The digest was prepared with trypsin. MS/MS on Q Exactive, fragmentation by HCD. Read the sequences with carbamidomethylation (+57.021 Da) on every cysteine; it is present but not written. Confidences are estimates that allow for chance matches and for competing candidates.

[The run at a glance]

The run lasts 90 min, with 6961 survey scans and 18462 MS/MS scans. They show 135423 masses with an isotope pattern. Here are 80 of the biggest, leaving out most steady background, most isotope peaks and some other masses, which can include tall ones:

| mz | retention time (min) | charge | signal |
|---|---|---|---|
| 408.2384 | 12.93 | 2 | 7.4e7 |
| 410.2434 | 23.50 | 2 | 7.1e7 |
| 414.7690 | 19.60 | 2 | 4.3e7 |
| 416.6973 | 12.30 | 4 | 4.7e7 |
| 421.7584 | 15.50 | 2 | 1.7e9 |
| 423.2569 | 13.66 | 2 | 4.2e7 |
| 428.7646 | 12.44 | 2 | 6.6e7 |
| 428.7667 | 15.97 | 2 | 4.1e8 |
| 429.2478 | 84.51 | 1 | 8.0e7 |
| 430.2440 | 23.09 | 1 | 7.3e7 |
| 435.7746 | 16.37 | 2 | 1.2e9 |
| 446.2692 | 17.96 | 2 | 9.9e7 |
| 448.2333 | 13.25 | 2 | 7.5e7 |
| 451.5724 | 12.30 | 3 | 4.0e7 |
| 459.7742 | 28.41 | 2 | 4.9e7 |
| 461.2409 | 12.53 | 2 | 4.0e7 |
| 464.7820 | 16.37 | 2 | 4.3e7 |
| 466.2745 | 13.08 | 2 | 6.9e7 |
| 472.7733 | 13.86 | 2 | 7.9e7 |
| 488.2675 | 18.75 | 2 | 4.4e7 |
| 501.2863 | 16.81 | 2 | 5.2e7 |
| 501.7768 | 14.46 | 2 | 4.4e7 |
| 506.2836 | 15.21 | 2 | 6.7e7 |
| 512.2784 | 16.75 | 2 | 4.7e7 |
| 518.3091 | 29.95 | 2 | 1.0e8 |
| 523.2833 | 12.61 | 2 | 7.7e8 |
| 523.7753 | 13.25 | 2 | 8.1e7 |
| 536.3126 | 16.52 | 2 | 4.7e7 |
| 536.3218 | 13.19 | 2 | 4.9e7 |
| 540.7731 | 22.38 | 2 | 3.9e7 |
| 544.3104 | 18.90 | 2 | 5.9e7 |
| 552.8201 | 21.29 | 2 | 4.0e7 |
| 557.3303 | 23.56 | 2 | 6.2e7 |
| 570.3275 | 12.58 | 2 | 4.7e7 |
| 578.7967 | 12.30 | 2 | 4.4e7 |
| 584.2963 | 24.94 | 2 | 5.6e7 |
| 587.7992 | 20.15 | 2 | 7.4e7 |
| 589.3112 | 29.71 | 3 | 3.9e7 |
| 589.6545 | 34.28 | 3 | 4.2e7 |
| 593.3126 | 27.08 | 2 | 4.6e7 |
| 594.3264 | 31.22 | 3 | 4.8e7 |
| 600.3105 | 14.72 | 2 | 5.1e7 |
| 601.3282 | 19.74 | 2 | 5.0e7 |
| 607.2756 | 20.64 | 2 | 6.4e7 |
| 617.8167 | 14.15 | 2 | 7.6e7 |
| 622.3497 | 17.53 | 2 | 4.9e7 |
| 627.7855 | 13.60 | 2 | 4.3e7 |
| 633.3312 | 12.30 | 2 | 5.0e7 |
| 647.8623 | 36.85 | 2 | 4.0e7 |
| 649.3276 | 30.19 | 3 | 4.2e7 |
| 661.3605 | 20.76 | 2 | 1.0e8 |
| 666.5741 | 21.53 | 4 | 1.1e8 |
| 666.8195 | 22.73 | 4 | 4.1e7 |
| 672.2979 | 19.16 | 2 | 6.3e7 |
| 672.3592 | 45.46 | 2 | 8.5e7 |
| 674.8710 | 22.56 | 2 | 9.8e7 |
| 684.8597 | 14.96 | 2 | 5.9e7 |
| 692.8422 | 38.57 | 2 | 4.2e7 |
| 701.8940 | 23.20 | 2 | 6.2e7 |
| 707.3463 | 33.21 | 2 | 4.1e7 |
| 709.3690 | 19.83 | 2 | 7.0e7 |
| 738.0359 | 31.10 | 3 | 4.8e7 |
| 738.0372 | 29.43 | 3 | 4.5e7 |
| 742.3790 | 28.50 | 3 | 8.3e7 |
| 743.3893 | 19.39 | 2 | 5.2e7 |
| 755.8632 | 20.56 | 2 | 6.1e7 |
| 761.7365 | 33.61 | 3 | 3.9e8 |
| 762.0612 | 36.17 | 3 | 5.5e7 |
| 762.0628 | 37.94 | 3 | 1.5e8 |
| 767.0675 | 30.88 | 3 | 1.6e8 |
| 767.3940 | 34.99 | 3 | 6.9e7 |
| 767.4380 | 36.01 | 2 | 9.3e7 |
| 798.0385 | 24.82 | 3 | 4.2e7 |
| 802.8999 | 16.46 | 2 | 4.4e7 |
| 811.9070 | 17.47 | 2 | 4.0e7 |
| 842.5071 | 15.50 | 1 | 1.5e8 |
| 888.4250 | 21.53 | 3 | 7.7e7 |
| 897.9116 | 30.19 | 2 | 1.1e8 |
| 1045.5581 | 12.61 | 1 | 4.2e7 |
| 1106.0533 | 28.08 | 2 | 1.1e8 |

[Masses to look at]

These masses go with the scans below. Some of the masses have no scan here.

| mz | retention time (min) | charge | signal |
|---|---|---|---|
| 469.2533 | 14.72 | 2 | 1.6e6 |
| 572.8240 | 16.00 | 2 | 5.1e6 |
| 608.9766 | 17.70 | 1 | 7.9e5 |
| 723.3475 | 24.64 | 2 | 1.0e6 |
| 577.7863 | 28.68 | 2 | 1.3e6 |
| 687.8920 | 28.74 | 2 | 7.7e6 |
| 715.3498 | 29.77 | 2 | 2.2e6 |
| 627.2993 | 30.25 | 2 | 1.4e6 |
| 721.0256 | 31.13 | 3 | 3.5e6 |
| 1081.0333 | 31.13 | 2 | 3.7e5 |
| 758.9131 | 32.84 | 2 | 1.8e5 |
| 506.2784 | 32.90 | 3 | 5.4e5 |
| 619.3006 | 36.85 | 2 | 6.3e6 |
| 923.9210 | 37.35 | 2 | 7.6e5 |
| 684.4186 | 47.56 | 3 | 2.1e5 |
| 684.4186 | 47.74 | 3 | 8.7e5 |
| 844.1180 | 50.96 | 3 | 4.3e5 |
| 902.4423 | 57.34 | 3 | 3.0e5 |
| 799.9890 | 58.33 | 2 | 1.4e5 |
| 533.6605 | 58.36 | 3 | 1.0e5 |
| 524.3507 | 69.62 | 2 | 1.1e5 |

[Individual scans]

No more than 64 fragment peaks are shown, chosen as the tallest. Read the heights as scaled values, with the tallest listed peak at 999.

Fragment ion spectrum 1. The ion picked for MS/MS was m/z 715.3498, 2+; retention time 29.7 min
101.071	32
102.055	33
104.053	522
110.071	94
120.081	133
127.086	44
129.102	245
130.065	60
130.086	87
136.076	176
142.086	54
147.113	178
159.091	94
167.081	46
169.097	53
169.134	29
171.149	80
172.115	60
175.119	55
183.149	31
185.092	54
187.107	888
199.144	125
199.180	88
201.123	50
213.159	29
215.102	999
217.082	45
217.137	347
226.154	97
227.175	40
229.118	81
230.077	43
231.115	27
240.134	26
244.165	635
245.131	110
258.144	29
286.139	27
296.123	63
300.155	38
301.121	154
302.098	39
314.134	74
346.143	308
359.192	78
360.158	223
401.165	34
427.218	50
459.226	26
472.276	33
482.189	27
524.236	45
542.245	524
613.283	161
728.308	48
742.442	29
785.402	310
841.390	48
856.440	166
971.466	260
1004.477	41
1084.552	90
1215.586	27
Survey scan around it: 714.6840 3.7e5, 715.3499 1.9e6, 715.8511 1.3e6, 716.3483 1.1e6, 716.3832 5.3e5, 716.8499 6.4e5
Assignments: 147.113 is y1+ +K, 244.165 is y2+ +P, 359.192 is y3+ +D, 472.276 is y4+ +L, 785.402 is y7+ +PSE, 856.440 is y8+ +A, 971.466 is y9+ +D, 1084.552 is y10+ +L, 1215.586 is y11+ +M, 215.102 is b2+ +DV, 346.143 is b3+ +M, 459.226 is b4+ +L, 129.102 is y1-H2O+, 130.086 is y1-NH3+, 226.154 is y2-H2O+, 187.107 is a2+, 167.081 is int(PS-H2O), 169.097 is int(AP), 185.092 is int(PS), 201.123 is int(LD-CO), 217.082 is int(SE), 217.137 is int(ML-CO), 229.118 is int(LD), 231.115 is int(VM), 245.131 is int(ML), 296.123 is int(PSE-H2O), 300.155 is int(LDA), 314.134 is int(PSE), 360.158 is int(MLD), 427.218 is int(PSEL), 542.245 is int(PSELD), 102.055 is Imm-E, 104.053 is Imm-M
Suggested sequence: DVMLDAPSELDPK
Estimated probability: 99%

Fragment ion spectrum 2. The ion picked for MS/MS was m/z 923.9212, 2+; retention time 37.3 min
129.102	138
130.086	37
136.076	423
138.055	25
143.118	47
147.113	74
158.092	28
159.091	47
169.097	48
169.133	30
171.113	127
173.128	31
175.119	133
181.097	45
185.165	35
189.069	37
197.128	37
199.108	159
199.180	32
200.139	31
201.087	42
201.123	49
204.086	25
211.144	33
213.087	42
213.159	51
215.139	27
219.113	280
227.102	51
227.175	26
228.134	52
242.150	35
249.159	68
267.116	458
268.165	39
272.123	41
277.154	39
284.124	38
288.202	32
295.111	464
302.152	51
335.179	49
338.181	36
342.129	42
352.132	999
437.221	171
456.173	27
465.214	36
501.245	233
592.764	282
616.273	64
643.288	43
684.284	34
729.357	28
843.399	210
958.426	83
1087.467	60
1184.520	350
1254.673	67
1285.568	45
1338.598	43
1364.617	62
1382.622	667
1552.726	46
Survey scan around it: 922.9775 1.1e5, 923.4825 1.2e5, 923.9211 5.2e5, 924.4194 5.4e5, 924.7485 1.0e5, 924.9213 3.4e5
Assignments: 175.119 is y1+ +R, 338.181 is y2+ +Y, 501.245 is y3+ +Y, 616.273 is y4+ +D, 729.357 is y5+ +L, 843.399 is y6+ +N, 958.426 is y7+ +D, 1087.467 is y8+ +E, 1184.520 is y9+ +P, 592.764 is y9++, 1285.568 is y10+ +T, 643.288 is y10++, 1382.622 is y11+ +P, 1552.726 is y13+ +GL, 295.111 is b2+ +YM, 352.132 is b3+ +G, 465.214 is b4+ +L, 158.092 is y1-NH3+, 1364.617 is y11-H2O+, 267.116 is a2+, 437.221 is a4+, 143.118 is int(GL-CO), 171.113 is int(GL), 181.097 is int(PT-H2O), 189.069 is int(MG), 199.108 is int(PT), 200.139 is int(NL-CO), 211.144 is int(LP), 227.102 is int(PE), 228.134 is int(NL), 268.165 is int(GLP), 302.152 is int(MGL), 342.129 is int(PED), 456.173 is int(PEDN), 684.284 is int(PEDNLD), 136.076 is Imm-Y
Suggested sequence: YMGLPTPEDNLDYYR
Estimated probability: 99%

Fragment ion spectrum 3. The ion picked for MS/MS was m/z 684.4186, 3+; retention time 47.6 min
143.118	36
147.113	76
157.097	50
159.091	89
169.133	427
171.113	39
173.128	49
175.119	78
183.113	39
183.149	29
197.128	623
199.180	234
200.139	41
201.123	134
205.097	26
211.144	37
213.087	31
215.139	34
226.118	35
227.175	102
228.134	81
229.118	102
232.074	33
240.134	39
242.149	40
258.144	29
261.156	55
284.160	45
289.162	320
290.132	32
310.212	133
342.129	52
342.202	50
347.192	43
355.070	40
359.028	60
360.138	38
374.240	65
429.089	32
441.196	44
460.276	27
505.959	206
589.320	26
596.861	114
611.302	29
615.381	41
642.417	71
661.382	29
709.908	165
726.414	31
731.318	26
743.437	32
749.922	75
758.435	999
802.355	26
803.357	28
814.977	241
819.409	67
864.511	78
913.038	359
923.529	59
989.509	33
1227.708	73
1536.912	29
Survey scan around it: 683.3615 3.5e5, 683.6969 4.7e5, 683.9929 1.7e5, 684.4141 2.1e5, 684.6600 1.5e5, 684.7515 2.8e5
Assignments: 175.119 is y1+ +R, 289.162 is y3+ +GG, 923.529 is y9+, 596.861 is y11++ +LR, 661.382 is y12++ +E, 709.908 is y13++ +P, 758.435 is y14++ +P, 814.977 is y15++ +L, 864.511 is y16++ +V, 913.038 is y17++ +P, 227.175 is b2+ +II, 749.922 is y14-NH3++, 199.180 is a2+, 169.133 is int(PV-CO), 183.149 is int(IP-CO), 197.128 is int(PV), 201.123 is int(LD-CO), 211.144 is int(IP), 229.118 is int(LD), 310.212 is int(IPV)
Suggested sequence: IIPVLPPELRPLVPLDGGR
Estimated probability: 75%

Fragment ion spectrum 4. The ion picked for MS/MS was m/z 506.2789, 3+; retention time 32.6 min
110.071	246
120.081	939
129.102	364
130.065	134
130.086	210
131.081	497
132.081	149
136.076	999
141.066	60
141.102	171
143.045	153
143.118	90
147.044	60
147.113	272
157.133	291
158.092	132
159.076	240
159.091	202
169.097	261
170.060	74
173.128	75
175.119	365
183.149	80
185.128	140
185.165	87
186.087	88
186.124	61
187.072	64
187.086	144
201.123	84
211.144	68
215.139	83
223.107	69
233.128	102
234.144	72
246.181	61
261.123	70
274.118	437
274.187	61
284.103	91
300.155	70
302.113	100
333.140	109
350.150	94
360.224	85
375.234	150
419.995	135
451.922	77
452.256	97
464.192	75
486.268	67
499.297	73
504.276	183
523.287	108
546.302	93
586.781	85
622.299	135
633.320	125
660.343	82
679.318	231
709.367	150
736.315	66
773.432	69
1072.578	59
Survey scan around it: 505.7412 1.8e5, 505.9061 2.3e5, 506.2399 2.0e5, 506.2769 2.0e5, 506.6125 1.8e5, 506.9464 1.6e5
Assignments: 147.113 is y1+ +K, 234.144 is y2+ +S, 523.287 is y5+ +FAA, 660.343 is y6+ +H, 773.432 is y7+ +I, 1072.578 is y10+ +EGI, 451.922 is y13+++ +PAI, 261.123 is b2+ +YP, 129.102 is y1-H2O+, 130.086 is y1-NH3+, 233.128 is a2+, 300.155 is int(IEG), 110.071 is Imm-H, 120.081 is Imm-F, 136.076 is Imm-Y, 452.256 is y13+++ 13C
Suggested sequence: YPAIEGIIHFAASK
Estimated probability: 99%

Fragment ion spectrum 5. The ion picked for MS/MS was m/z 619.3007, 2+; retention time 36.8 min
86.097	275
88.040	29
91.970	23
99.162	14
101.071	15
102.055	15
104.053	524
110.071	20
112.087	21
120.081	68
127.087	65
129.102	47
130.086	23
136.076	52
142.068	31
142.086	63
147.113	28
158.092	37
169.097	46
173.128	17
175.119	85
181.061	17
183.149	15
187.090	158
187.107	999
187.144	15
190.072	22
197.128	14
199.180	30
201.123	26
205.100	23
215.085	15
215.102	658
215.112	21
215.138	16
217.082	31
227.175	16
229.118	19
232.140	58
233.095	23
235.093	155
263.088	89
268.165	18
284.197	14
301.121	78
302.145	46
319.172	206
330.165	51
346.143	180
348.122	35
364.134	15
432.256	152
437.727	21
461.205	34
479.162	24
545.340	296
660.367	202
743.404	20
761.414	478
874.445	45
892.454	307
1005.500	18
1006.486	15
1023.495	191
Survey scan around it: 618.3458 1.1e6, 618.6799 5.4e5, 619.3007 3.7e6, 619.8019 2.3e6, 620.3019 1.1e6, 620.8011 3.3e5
Assignments: 175.119 is y1+ +R, 232.140 is y2+ +G, 319.172 is y3+ +S, 432.256 is y4+ +I, 545.340 is y5+ +L, 660.367 is y6+ +D, 761.414 is y7+ +T, 892.454 is y8+ +M, 1023.495 is y9+ +M, 215.102 is b2+ +DV, 346.143 is b3+ +M, 158.092 is y1-NH3+, 215.112 is y2-NH3+, 302.145 is y3-NH3+, 743.404 is y7-H2O+, 874.445 is y8-H2O+, 437.727 is y8-H2O++, 88.040 is a1+, 187.107 is a2+, 173.128 is int(IS-CO), 199.180 is int(LI-CO), 201.123 is int(IS), 205.100 is int(MT-CO), 215.085 is int(MT-H2O), 217.082 is int(TD), 227.175 is int(LI), 229.118 is int(DL), 233.095 is int(MT), 235.093 is int(MM-CO), 263.088 is int(MM), 330.165 is int(TDL), 348.122 is int(MTD), 364.134 is int(MMT), 461.205 is int(MTDL), 479.162 is int(MMTD), 86.097 is Imm-L/I, 104.053 is Imm-M, 112.087 is Imm-R-NH3
Suggested sequence: DVMMTDLISGR
Estimated probability: 99%

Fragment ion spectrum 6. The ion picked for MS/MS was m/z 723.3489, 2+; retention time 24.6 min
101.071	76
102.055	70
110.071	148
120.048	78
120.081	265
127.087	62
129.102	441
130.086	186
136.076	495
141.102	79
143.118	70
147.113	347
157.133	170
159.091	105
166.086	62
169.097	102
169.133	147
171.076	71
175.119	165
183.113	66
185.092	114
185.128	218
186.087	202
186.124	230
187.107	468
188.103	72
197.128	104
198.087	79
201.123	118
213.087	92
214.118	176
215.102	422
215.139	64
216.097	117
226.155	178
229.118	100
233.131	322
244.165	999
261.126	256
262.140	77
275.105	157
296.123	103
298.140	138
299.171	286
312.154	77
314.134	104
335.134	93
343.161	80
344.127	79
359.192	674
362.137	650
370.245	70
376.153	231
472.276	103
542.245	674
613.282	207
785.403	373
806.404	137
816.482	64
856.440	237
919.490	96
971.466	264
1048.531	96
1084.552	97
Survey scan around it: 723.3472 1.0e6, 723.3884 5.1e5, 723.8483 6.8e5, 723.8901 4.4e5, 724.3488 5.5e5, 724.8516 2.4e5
Against scan 1, the neutral mass is about 16.00 Da heavier. The peaks in common include scan 1's y1+, y2+, y3+, y4+, y7+, y8+, y9+ and y10+. Shifted by that mass: that scan's b3+ to 362.137.
Assignments: 147.113 is y1+ +K, 244.165 is y2+ +P, 359.192 is y3+ +D, 472.276 is y4+ +L, 785.403 is y7+ +PSE, 856.440 is y8+ +A, 971.466 is y9+ +D, 1084.552 is y10+ +L, 215.102 is b2+ +DV, 362.137 is b3+ +M(ox), 129.102 is y1-H2O+, 130.086 is y1-NH3+, 226.155 is y2-H2O+, 298.140 is b3-CH4SO+, 344.127 is b3-H2O+, 187.107 is a2+, 296.123 is int(PSE-H2O), 314.134 is int(PSE), 376.153 is int(M(ox)LD), 542.245 is int(PSELD), 102.055 is Imm-E
Suggested sequence: DVM(ox)LDAPSELDPK
Estimated probability: 99%

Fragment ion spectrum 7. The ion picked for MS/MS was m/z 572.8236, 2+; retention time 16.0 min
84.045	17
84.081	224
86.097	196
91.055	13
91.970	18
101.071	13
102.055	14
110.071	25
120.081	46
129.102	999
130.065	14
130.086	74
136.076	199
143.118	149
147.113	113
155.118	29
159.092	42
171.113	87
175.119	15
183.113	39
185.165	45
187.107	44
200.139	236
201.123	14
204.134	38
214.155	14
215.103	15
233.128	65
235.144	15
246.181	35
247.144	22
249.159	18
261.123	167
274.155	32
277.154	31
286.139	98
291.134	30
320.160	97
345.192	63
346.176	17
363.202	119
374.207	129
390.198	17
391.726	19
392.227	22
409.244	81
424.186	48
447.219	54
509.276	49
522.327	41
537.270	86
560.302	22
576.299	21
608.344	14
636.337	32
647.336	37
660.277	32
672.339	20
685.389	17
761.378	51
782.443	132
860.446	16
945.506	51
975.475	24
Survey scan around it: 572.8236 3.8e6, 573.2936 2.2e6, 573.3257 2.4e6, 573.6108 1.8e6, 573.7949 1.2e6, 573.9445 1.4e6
Assignments: 147.113 is y1+ +K, 246.181 is y2+ +V, 409.244 is y3+ +Y, 522.327 is y4+ +I, 685.389 is y5+ +Y, 782.443 is y6+ +P, 391.726 is y6++, 945.506 is y7+ +Y, 200.139 is b2+ +AK, 363.202 is b3+ +Y, 129.102 is y1-H2O+, 130.086 is y1-NH3+, 183.113 is b2-NH3+, 345.192 is b3-H2O+, 346.176 is b3-NH3+, 374.207 is int(PYI), 424.186 is int(YPY), 537.270 is int(YPYI), 636.337 is int(PYIYV), 84.081 is Imm-K-NH3, 86.097 is Imm-L/I, 136.076 is Imm-Y
Suggested sequence: AKYPYIYVK
Estimated probability: 99%

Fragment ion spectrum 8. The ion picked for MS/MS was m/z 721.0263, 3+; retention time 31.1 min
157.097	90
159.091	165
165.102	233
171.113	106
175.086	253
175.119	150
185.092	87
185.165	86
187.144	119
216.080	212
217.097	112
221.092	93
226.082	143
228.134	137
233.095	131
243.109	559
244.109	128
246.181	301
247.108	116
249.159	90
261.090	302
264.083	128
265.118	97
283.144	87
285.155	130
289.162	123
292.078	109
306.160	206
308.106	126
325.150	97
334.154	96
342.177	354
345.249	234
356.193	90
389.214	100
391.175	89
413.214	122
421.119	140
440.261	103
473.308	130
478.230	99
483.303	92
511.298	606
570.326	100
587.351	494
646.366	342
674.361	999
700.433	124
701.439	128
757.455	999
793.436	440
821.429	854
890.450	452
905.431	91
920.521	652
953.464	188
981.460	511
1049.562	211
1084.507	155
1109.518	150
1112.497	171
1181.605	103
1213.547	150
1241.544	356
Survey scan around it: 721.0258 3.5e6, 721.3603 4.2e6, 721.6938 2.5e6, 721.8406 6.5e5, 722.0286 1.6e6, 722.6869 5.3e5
Assignments: 246.181 is y2+ +VK, 345.249 is y3+ +V, 473.308 is y4+ +Q, 587.351 is y5+ +N, 700.433 is y6+ +I, 757.455 is y7+ +G, 920.521 is y8+ +Y, 1049.562 is y9+ +E, 440.261 is b4+, 511.298 is b5+ +A, 674.361 is b6+ +Y, 821.429 is b7+ +F, 981.460 is b8+ +C, 1112.497 is b9+ +M, 1241.544 is b10+ +E, 570.326 is y5-NH3+, 483.303 is a5+, 646.366 is a6+, 793.436 is a7+, 953.464 is a8+, 1084.507 is a9+, 1213.547 is a10+, 157.097 is int(PS-CO), 171.113 is int(VA), 185.092 is int(PS), 221.092 is int(YG), 228.134 is int(IN), 233.095 is int(ME-CO), 243.109 is int(NQ), 261.090 is int(ME), 264.083 is int(CM-CO), 285.155 is int(GIN), 292.078 is int(CM), 308.106 is int(FC), 342.177 is int(NQV), 356.193 is int(INQ), 413.214 is int(GINQ), 421.119 is int(CME)
Suggested sequence: RPSVAYFCMEYGINQVVK
Estimated probability: 99%
Probably mixed in: FWGFGSDGTVGANK [z=2] - 334.154 is b2+, 389.214 is y4+, 391.175 is b3+, 905.431 is y10+, 1109.518 is y12+

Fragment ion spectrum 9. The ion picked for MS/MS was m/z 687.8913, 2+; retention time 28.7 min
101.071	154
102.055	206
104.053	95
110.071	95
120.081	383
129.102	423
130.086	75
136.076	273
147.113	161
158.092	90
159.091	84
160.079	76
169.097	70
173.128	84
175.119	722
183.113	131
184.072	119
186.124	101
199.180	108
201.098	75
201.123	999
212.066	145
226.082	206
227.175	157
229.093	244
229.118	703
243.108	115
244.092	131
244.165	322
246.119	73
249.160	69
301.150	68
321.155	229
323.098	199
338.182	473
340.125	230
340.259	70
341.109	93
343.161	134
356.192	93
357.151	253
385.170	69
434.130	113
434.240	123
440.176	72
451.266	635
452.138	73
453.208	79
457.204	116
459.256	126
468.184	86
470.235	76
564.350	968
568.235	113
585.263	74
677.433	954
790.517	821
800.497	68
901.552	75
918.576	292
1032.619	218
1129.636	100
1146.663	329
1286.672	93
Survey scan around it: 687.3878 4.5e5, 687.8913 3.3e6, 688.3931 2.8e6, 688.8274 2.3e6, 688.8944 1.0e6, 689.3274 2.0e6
Assignments: 175.119 is y1+ +R, 338.182 is y2+ +Y, 451.266 is y3+ +L, 564.350 is y4+ +I, 677.433 is y5+ +I, 790.517 is y6+ +L, 918.576 is y7+ +Q, 1032.619 is y8+ +N, 1146.663 is y9+ +N, 229.118 is b2+ +VE, 343.161 is b3+ +N, 457.204 is b4+ +N, 585.263 is b5+ +Q, 158.092 is y1-NH3+, 321.155 is y2-NH3+, 434.240 is y3-NH3+, 901.552 is y7-NH3+, 1129.636 is y9-NH3+, 440.176 is b4-NH3+, 568.235 is b5-NH3+, 201.123 is a2+, 199.180 is int(LI-CO), 201.098 is int(NN-CO), 226.082 is int(EN-H2O), 227.175 is int(LI), 229.093 is int(NN), 243.108 is int(NQ), 244.092 is int(EN), 340.259 is int(LII), 356.192 is int(NQL), 357.151 is int(NNQ), 470.235 is int(NNQL), 101.071 is Imm-Q, 102.055 is Imm-E, 136.076 is Imm-Y
Suggested sequence: VENNQLIILYR
Estimated probability: 99%

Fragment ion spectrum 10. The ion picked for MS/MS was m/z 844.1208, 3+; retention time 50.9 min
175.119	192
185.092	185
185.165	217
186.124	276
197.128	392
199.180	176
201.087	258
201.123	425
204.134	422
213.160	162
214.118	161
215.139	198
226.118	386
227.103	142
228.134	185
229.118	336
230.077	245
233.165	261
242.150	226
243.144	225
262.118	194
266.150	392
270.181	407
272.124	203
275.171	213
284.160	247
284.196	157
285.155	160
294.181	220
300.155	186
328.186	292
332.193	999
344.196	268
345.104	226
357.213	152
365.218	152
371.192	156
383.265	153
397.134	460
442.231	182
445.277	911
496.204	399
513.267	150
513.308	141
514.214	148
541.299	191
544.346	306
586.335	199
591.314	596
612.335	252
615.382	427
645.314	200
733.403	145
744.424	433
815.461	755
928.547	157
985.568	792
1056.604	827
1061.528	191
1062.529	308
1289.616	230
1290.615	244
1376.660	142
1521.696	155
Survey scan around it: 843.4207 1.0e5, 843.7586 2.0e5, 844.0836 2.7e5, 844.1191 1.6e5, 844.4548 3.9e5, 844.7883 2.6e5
Assignments: 204.134 is y2+ +GK, 275.171 is y3+ +A, 332.193 is y4+ +G, 445.277 is y5+ +L, 544.346 is y6+ +V, 615.382 is y7+ +A, 744.424 is y8+ +E, 815.461 is y9+ +A, 928.547 is y10+ +L, 985.568 is y11+ +G, 1056.604 is y12+ +A, 262.118 is b2+ +FN, 586.335 is b5+ +KPV, 733.403 is b6+ +F, 186.124 is y2-H2O+, 285.155 is b5-NH3++, 228.134 is int(VAG), 242.150 is int(AGL), 270.181 is int(VLG), 272.124 is int(AEA), 284.196 is int(AVL), 300.155 is int(EAV), 344.196 is int(PVF), 345.104 is int(DND), 371.192 is int(GLAE)
Suggested sequence: FNKPVFLDNDANVAGLAEAVLGAGK
Estimated probability: 99%

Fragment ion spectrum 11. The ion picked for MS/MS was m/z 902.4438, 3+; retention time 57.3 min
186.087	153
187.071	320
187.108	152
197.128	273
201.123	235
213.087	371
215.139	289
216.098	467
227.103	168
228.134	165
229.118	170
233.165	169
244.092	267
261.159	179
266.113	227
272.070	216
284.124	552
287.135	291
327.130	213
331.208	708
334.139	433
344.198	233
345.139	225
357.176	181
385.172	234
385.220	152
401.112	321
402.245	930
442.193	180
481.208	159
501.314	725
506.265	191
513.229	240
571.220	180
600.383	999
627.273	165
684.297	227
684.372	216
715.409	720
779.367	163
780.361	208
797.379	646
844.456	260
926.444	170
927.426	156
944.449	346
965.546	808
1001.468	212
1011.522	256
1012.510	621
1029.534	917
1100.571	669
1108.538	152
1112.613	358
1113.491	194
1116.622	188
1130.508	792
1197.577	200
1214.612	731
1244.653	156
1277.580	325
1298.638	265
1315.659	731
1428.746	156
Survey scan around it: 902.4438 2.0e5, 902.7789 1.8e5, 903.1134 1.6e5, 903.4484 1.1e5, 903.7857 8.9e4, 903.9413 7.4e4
Assignments: 331.208 is y3+ +GVR, 402.245 is y4+ +A, 501.314 is y5+ +V, 600.383 is y6+ +V, 715.409 is y7+ +D, 844.456 is y8+ +E, 1029.534 is y10+ +QG, 1100.571 is y11+ +A, 1214.612 is y12+ +N, 1315.659 is y13+ +T, 1428.746 is y14+ +L, 1011.522 is y19++, 213.087 is b2+ +DP, 284.124 is b3+ +A, 385.172 is b4+ +T, 442.193 is b5+ +G, 513.229 is b6+ +A, 627.273 is b7+ +N, 684.297 is b8+ +G, 797.379 is b9+ +L, 944.449 is b10+ +F, 1001.468 is b11+ +G, 1130.508 is b12+ +E, 1277.580 is b13+ +F, 385.220 is y4-NH3+, 1012.510 is y10-NH3+, 506.265 is y10-H2O++, 1197.577 is y12-NH3+, 1298.638 is y13-NH3+, 266.113 is b3-H2O+, 779.367 is b9-H2O+, 926.444 is b10-H2O+, 927.426 is b10-NH3+, 1113.491 is b12-NH3+, 357.176 is a4+, 186.087 is int(AN), 187.071 is int(GE), 197.128 is int(LT-H2O), 215.139 is int(LT), 216.098 is int(TN), 228.134 is int(VAG), 233.165 is int(LF-CO), 261.159 is int(LF), 287.135 is int(TNA), 334.139 is int(FGE), 481.208 is int(FGEF)
Suggested sequence: DPATGANGLFGEFLTNAQGEDVVAGVR
Estimated probability: 75%

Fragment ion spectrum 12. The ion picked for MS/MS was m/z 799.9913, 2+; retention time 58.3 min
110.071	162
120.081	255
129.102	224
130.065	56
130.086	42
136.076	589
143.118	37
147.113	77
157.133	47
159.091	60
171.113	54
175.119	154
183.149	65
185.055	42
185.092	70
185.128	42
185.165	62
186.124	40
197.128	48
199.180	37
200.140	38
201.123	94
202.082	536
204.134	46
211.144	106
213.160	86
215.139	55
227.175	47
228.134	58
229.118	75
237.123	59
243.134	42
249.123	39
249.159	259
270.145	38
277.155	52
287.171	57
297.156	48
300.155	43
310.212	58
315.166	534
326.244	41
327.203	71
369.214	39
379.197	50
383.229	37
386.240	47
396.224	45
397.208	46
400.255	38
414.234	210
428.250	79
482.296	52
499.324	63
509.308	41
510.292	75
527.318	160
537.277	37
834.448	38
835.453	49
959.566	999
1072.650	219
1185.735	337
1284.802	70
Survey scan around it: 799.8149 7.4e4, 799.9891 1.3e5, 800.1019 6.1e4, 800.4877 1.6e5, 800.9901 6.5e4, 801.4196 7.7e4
Assignments: 175.119 is y1+ +R, 537.277 is y5+, 959.566 is y9+, 1072.650 is y10+ +I, 1185.735 is y11+ +L, 1284.802 is y12+ +V, 202.082 is b2+ +SN, 315.166 is b3+ +L, 414.234 is b4+ +V, 527.318 is b5+ +L, 185.055 is b2-NH3+, 297.156 is b3-H2O+, 396.224 is b4-H2O+, 397.208 is b4-NH3+, 509.308 is b5-H2O+, 510.292 is b5-NH3+, 287.171 is a3+, 386.240 is a4+, 499.324 is a5+, 157.133 is int(LA-CO), 183.149 is int(IP-CO), 185.128 is int(LA), 185.165 is int(LV-CO), 199.180 is int(LI-CO), 200.140 is int(NL-CO), 211.144 is int(IP), 213.160 is int(LV), 227.175 is int(LI), 228.134 is int(NL), 310.212 is int(PLV), 326.244 is int(LVL), 327.203 is int(NLV), 136.076 is Imm-Y
Suggested sequence: SNLVLIPLVLAGYAR
Estimated probability: 90%

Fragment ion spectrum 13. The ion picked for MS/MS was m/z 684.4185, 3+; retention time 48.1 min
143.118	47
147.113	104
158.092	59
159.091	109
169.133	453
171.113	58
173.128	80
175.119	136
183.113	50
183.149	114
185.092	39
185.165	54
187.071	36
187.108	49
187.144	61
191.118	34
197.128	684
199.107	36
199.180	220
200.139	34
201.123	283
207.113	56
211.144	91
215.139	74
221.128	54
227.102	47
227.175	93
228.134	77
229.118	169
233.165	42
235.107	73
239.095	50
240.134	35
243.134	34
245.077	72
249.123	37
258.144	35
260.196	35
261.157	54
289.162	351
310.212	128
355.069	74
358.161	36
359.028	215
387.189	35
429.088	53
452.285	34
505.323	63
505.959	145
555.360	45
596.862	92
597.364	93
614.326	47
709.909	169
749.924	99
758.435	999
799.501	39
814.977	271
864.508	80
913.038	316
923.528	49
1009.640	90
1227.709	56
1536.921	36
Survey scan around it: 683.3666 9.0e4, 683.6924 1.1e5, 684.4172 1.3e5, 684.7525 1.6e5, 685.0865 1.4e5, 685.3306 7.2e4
Assignments: 175.119 is y1+ +R, 289.162 is y3+ +GG, 614.326 is y6+ +PLD, 923.528 is y9+ +PLV, 596.862 is y11++ +LR, 709.909 is y13++ +PE, 758.435 is y14++ +P, 814.977 is y15++ +L, 864.508 is y16++ +V, 913.038 is y17++ +P, 227.175 is b2+ +II, 158.092 is y1-NH3+, 749.924 is y14-NH3++, 199.180 is a2+, 310.212 is int(IPV), 597.364 is y11++ 13C
Suggested sequence: IIPVLPPELRPLVPLDGGR
Estimated probability: 75%

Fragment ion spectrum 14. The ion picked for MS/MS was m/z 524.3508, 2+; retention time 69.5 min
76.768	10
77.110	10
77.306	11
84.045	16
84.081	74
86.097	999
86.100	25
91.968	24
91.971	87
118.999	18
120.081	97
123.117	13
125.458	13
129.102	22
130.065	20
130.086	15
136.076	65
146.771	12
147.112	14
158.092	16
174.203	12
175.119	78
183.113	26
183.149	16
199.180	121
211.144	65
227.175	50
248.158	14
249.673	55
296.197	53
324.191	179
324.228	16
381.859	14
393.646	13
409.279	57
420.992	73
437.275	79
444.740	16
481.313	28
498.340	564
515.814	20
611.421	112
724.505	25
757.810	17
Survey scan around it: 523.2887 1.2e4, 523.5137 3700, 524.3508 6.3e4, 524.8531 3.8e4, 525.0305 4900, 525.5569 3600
Assignments: 175.119 is y1+ +R, 498.340 is y4+ +PLL, 249.673 is y4++, 611.421 is y5+ +I, 724.505 is y6+ +L, 324.191 is b3+ +(pyro)-QVI, 437.275 is b4+ +L, 158.092 is y1-NH3+, 481.313 is y4-NH3+, 84.045 is a1+, 183.113 is a2+, 296.197 is a3+, 409.279 is a4+, 183.149 is int(IP-CO), 199.180 is int(IL-CO), 211.144 is int(IP), 227.175 is int(IL), 324.228 is int(LIP), 86.097 is Imm-L/I
Suggested sequence: (pyro)-QVILIPLLR
Estimated probability: 60%

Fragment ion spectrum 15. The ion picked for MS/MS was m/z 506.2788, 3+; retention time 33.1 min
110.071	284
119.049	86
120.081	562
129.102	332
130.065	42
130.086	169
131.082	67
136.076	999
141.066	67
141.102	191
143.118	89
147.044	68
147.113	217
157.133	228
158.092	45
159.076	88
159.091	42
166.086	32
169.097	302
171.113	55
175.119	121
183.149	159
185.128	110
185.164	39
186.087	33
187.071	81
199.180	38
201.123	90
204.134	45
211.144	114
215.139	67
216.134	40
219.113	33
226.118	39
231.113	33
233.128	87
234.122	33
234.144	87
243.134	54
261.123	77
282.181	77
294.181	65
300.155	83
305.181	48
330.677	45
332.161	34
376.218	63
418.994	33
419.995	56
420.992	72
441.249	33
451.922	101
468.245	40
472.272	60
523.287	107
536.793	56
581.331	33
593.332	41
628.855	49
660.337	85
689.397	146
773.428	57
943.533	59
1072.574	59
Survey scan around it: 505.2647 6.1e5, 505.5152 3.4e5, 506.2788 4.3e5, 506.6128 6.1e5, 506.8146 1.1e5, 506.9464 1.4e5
Same precursor as scan 4 and at about the same time. Shared peaks include scan 4's b2+, y1+, y2+, y5+, y6+, y7+, y10+ and y13+++.
Assignments: 147.113 is y1+ +K, 234.144 is y2+ +S, 305.181 is y3+ +A, 376.218 is y4+ +A, 523.287 is y5+ +F, 660.337 is y6+ +H, 330.677 is y6++, 773.428 is y7+ +I, 943.533 is y9+ +GI, 472.272 is y9++, 1072.574 is y10+ +E, 536.793 is y10++, 593.332 is y11++ +I, 628.855 is y12++ +A, 451.922 is y13+++ +P, 261.123 is b2+ +YP, 332.161 is b3+ +A, 129.102 is y1-H2O+, 130.086 is y1-NH3+, 216.134 is y2-H2O+, 233.128 is a2+, 131.082 is int(AS-CO), 141.066 is int(AS-H2O), 141.102 is int(PA-CO), 143.118 is int(GI-CO), 157.133 is int(AI-CO), 159.076 is int(AS), 169.097 is int(PA), 171.113 is int(GI), 185.128 is int(AI), 187.071 is int(EG), 215.139 is int(IE-CO), 219.113 is int(FA), 243.134 is int(IE), 282.181 is int(PAI), 300.155 is int(IEG), 468.245 is int(PAIEG), 581.331 is int(PAIEGI), 110.071 is Imm-H, 120.081 is Imm-F, 136.076 is Imm-Y
Suggested sequence: YPAIEGIIHFAASK
Estimated probability: 99%

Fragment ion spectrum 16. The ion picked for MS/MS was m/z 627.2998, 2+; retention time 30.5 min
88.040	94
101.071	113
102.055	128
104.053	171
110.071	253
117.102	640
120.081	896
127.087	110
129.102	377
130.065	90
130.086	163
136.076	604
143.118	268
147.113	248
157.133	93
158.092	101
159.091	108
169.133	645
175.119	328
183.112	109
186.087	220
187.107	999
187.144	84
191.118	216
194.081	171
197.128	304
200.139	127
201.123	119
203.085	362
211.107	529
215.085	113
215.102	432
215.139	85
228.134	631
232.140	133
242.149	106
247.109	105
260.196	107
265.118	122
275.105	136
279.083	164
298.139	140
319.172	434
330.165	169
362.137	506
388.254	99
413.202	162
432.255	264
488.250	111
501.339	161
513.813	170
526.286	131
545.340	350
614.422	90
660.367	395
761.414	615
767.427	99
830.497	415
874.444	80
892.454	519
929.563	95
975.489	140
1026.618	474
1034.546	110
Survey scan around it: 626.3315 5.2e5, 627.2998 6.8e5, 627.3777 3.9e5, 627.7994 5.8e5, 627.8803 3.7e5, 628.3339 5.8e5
Compared with scan 5, this peptide measures about 16.00 Da heavier. Recurring here: that scan's y1+, y2+, y3+, y4+, y5+, y6+, y7+ and y8+. Shifted by that mass: that scan's b3+ to 362.137.
Assignments: 175.119 is y1+ +R, 232.140 is y2+ +G, 319.172 is y3+ +S, 432.255 is y4+ +I, 545.340 is y5+ +L, 660.367 is y6+ +D, 761.414 is y7+ +T, 892.454 is y8+ +M, 215.102 is b2+ +DV, 362.137 is b3+ +M(ox), 158.092 is y1-NH3+, 874.444 is y8-H2O+, 975.489 is y9-CH4SO+, 298.139 is b3-CH4SO+, 88.040 is a1+, 187.107 is a2+, 330.165 is int(TDL), 104.053 is Imm-M
Suggested sequence: DVM(ox)MTDLISGR
Estimated probability: 99%
Probably mixed in: VQPVSEILQLK [z=2] - 147.113 is y1+, 228.134 is b2+, 260.196 is y2+, 388.254 is y3+, 501.339 is y4+, 614.422 is y5+, 830.497 is y7+, 929.563 is y8+, 1026.618 is y9+

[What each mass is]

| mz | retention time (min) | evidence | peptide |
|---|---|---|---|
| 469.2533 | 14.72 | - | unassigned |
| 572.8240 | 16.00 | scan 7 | AKYPYIYVK |
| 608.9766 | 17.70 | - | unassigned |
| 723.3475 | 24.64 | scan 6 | DVM(ox)LDAPSELDPK |
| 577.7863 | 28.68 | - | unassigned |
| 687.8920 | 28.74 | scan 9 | VENNQLIILYR |
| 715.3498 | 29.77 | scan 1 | DVMLDAPSELDPK |
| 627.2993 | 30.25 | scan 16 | DVM(ox)MTDLISGR |
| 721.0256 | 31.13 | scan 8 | RPSVAYFCMEYGINQVVK |
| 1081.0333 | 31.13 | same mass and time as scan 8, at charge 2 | RPSVAYFCMEYGINQVVK |
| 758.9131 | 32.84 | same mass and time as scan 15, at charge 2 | YPAIEGIIHFAASK |
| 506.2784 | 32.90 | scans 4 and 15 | YPAIEGIIHFAASK |
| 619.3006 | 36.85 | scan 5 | DVMMTDLISGR |
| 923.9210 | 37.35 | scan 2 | YMGLPTPEDNLDYYR |
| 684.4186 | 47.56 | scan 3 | IIPVLPPELRPLVPLDGGR (uncertain) |
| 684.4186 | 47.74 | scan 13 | IIPVLPPELRPLVPLDGGR (uncertain) |
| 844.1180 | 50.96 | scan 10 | FNKPVFLDNDANVAGLAEAVLGAGK |
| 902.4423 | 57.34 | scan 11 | DPATGANGLFGEFLTNAQGEDVVAGVR (uncertain) |
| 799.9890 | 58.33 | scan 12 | SNLVLIPLVLAGYAR |
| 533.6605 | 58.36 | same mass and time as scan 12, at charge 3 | SNLVLIPLVLAGYAR |
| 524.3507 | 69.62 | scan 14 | (pyro)-QVILIPLLR (uncertain) |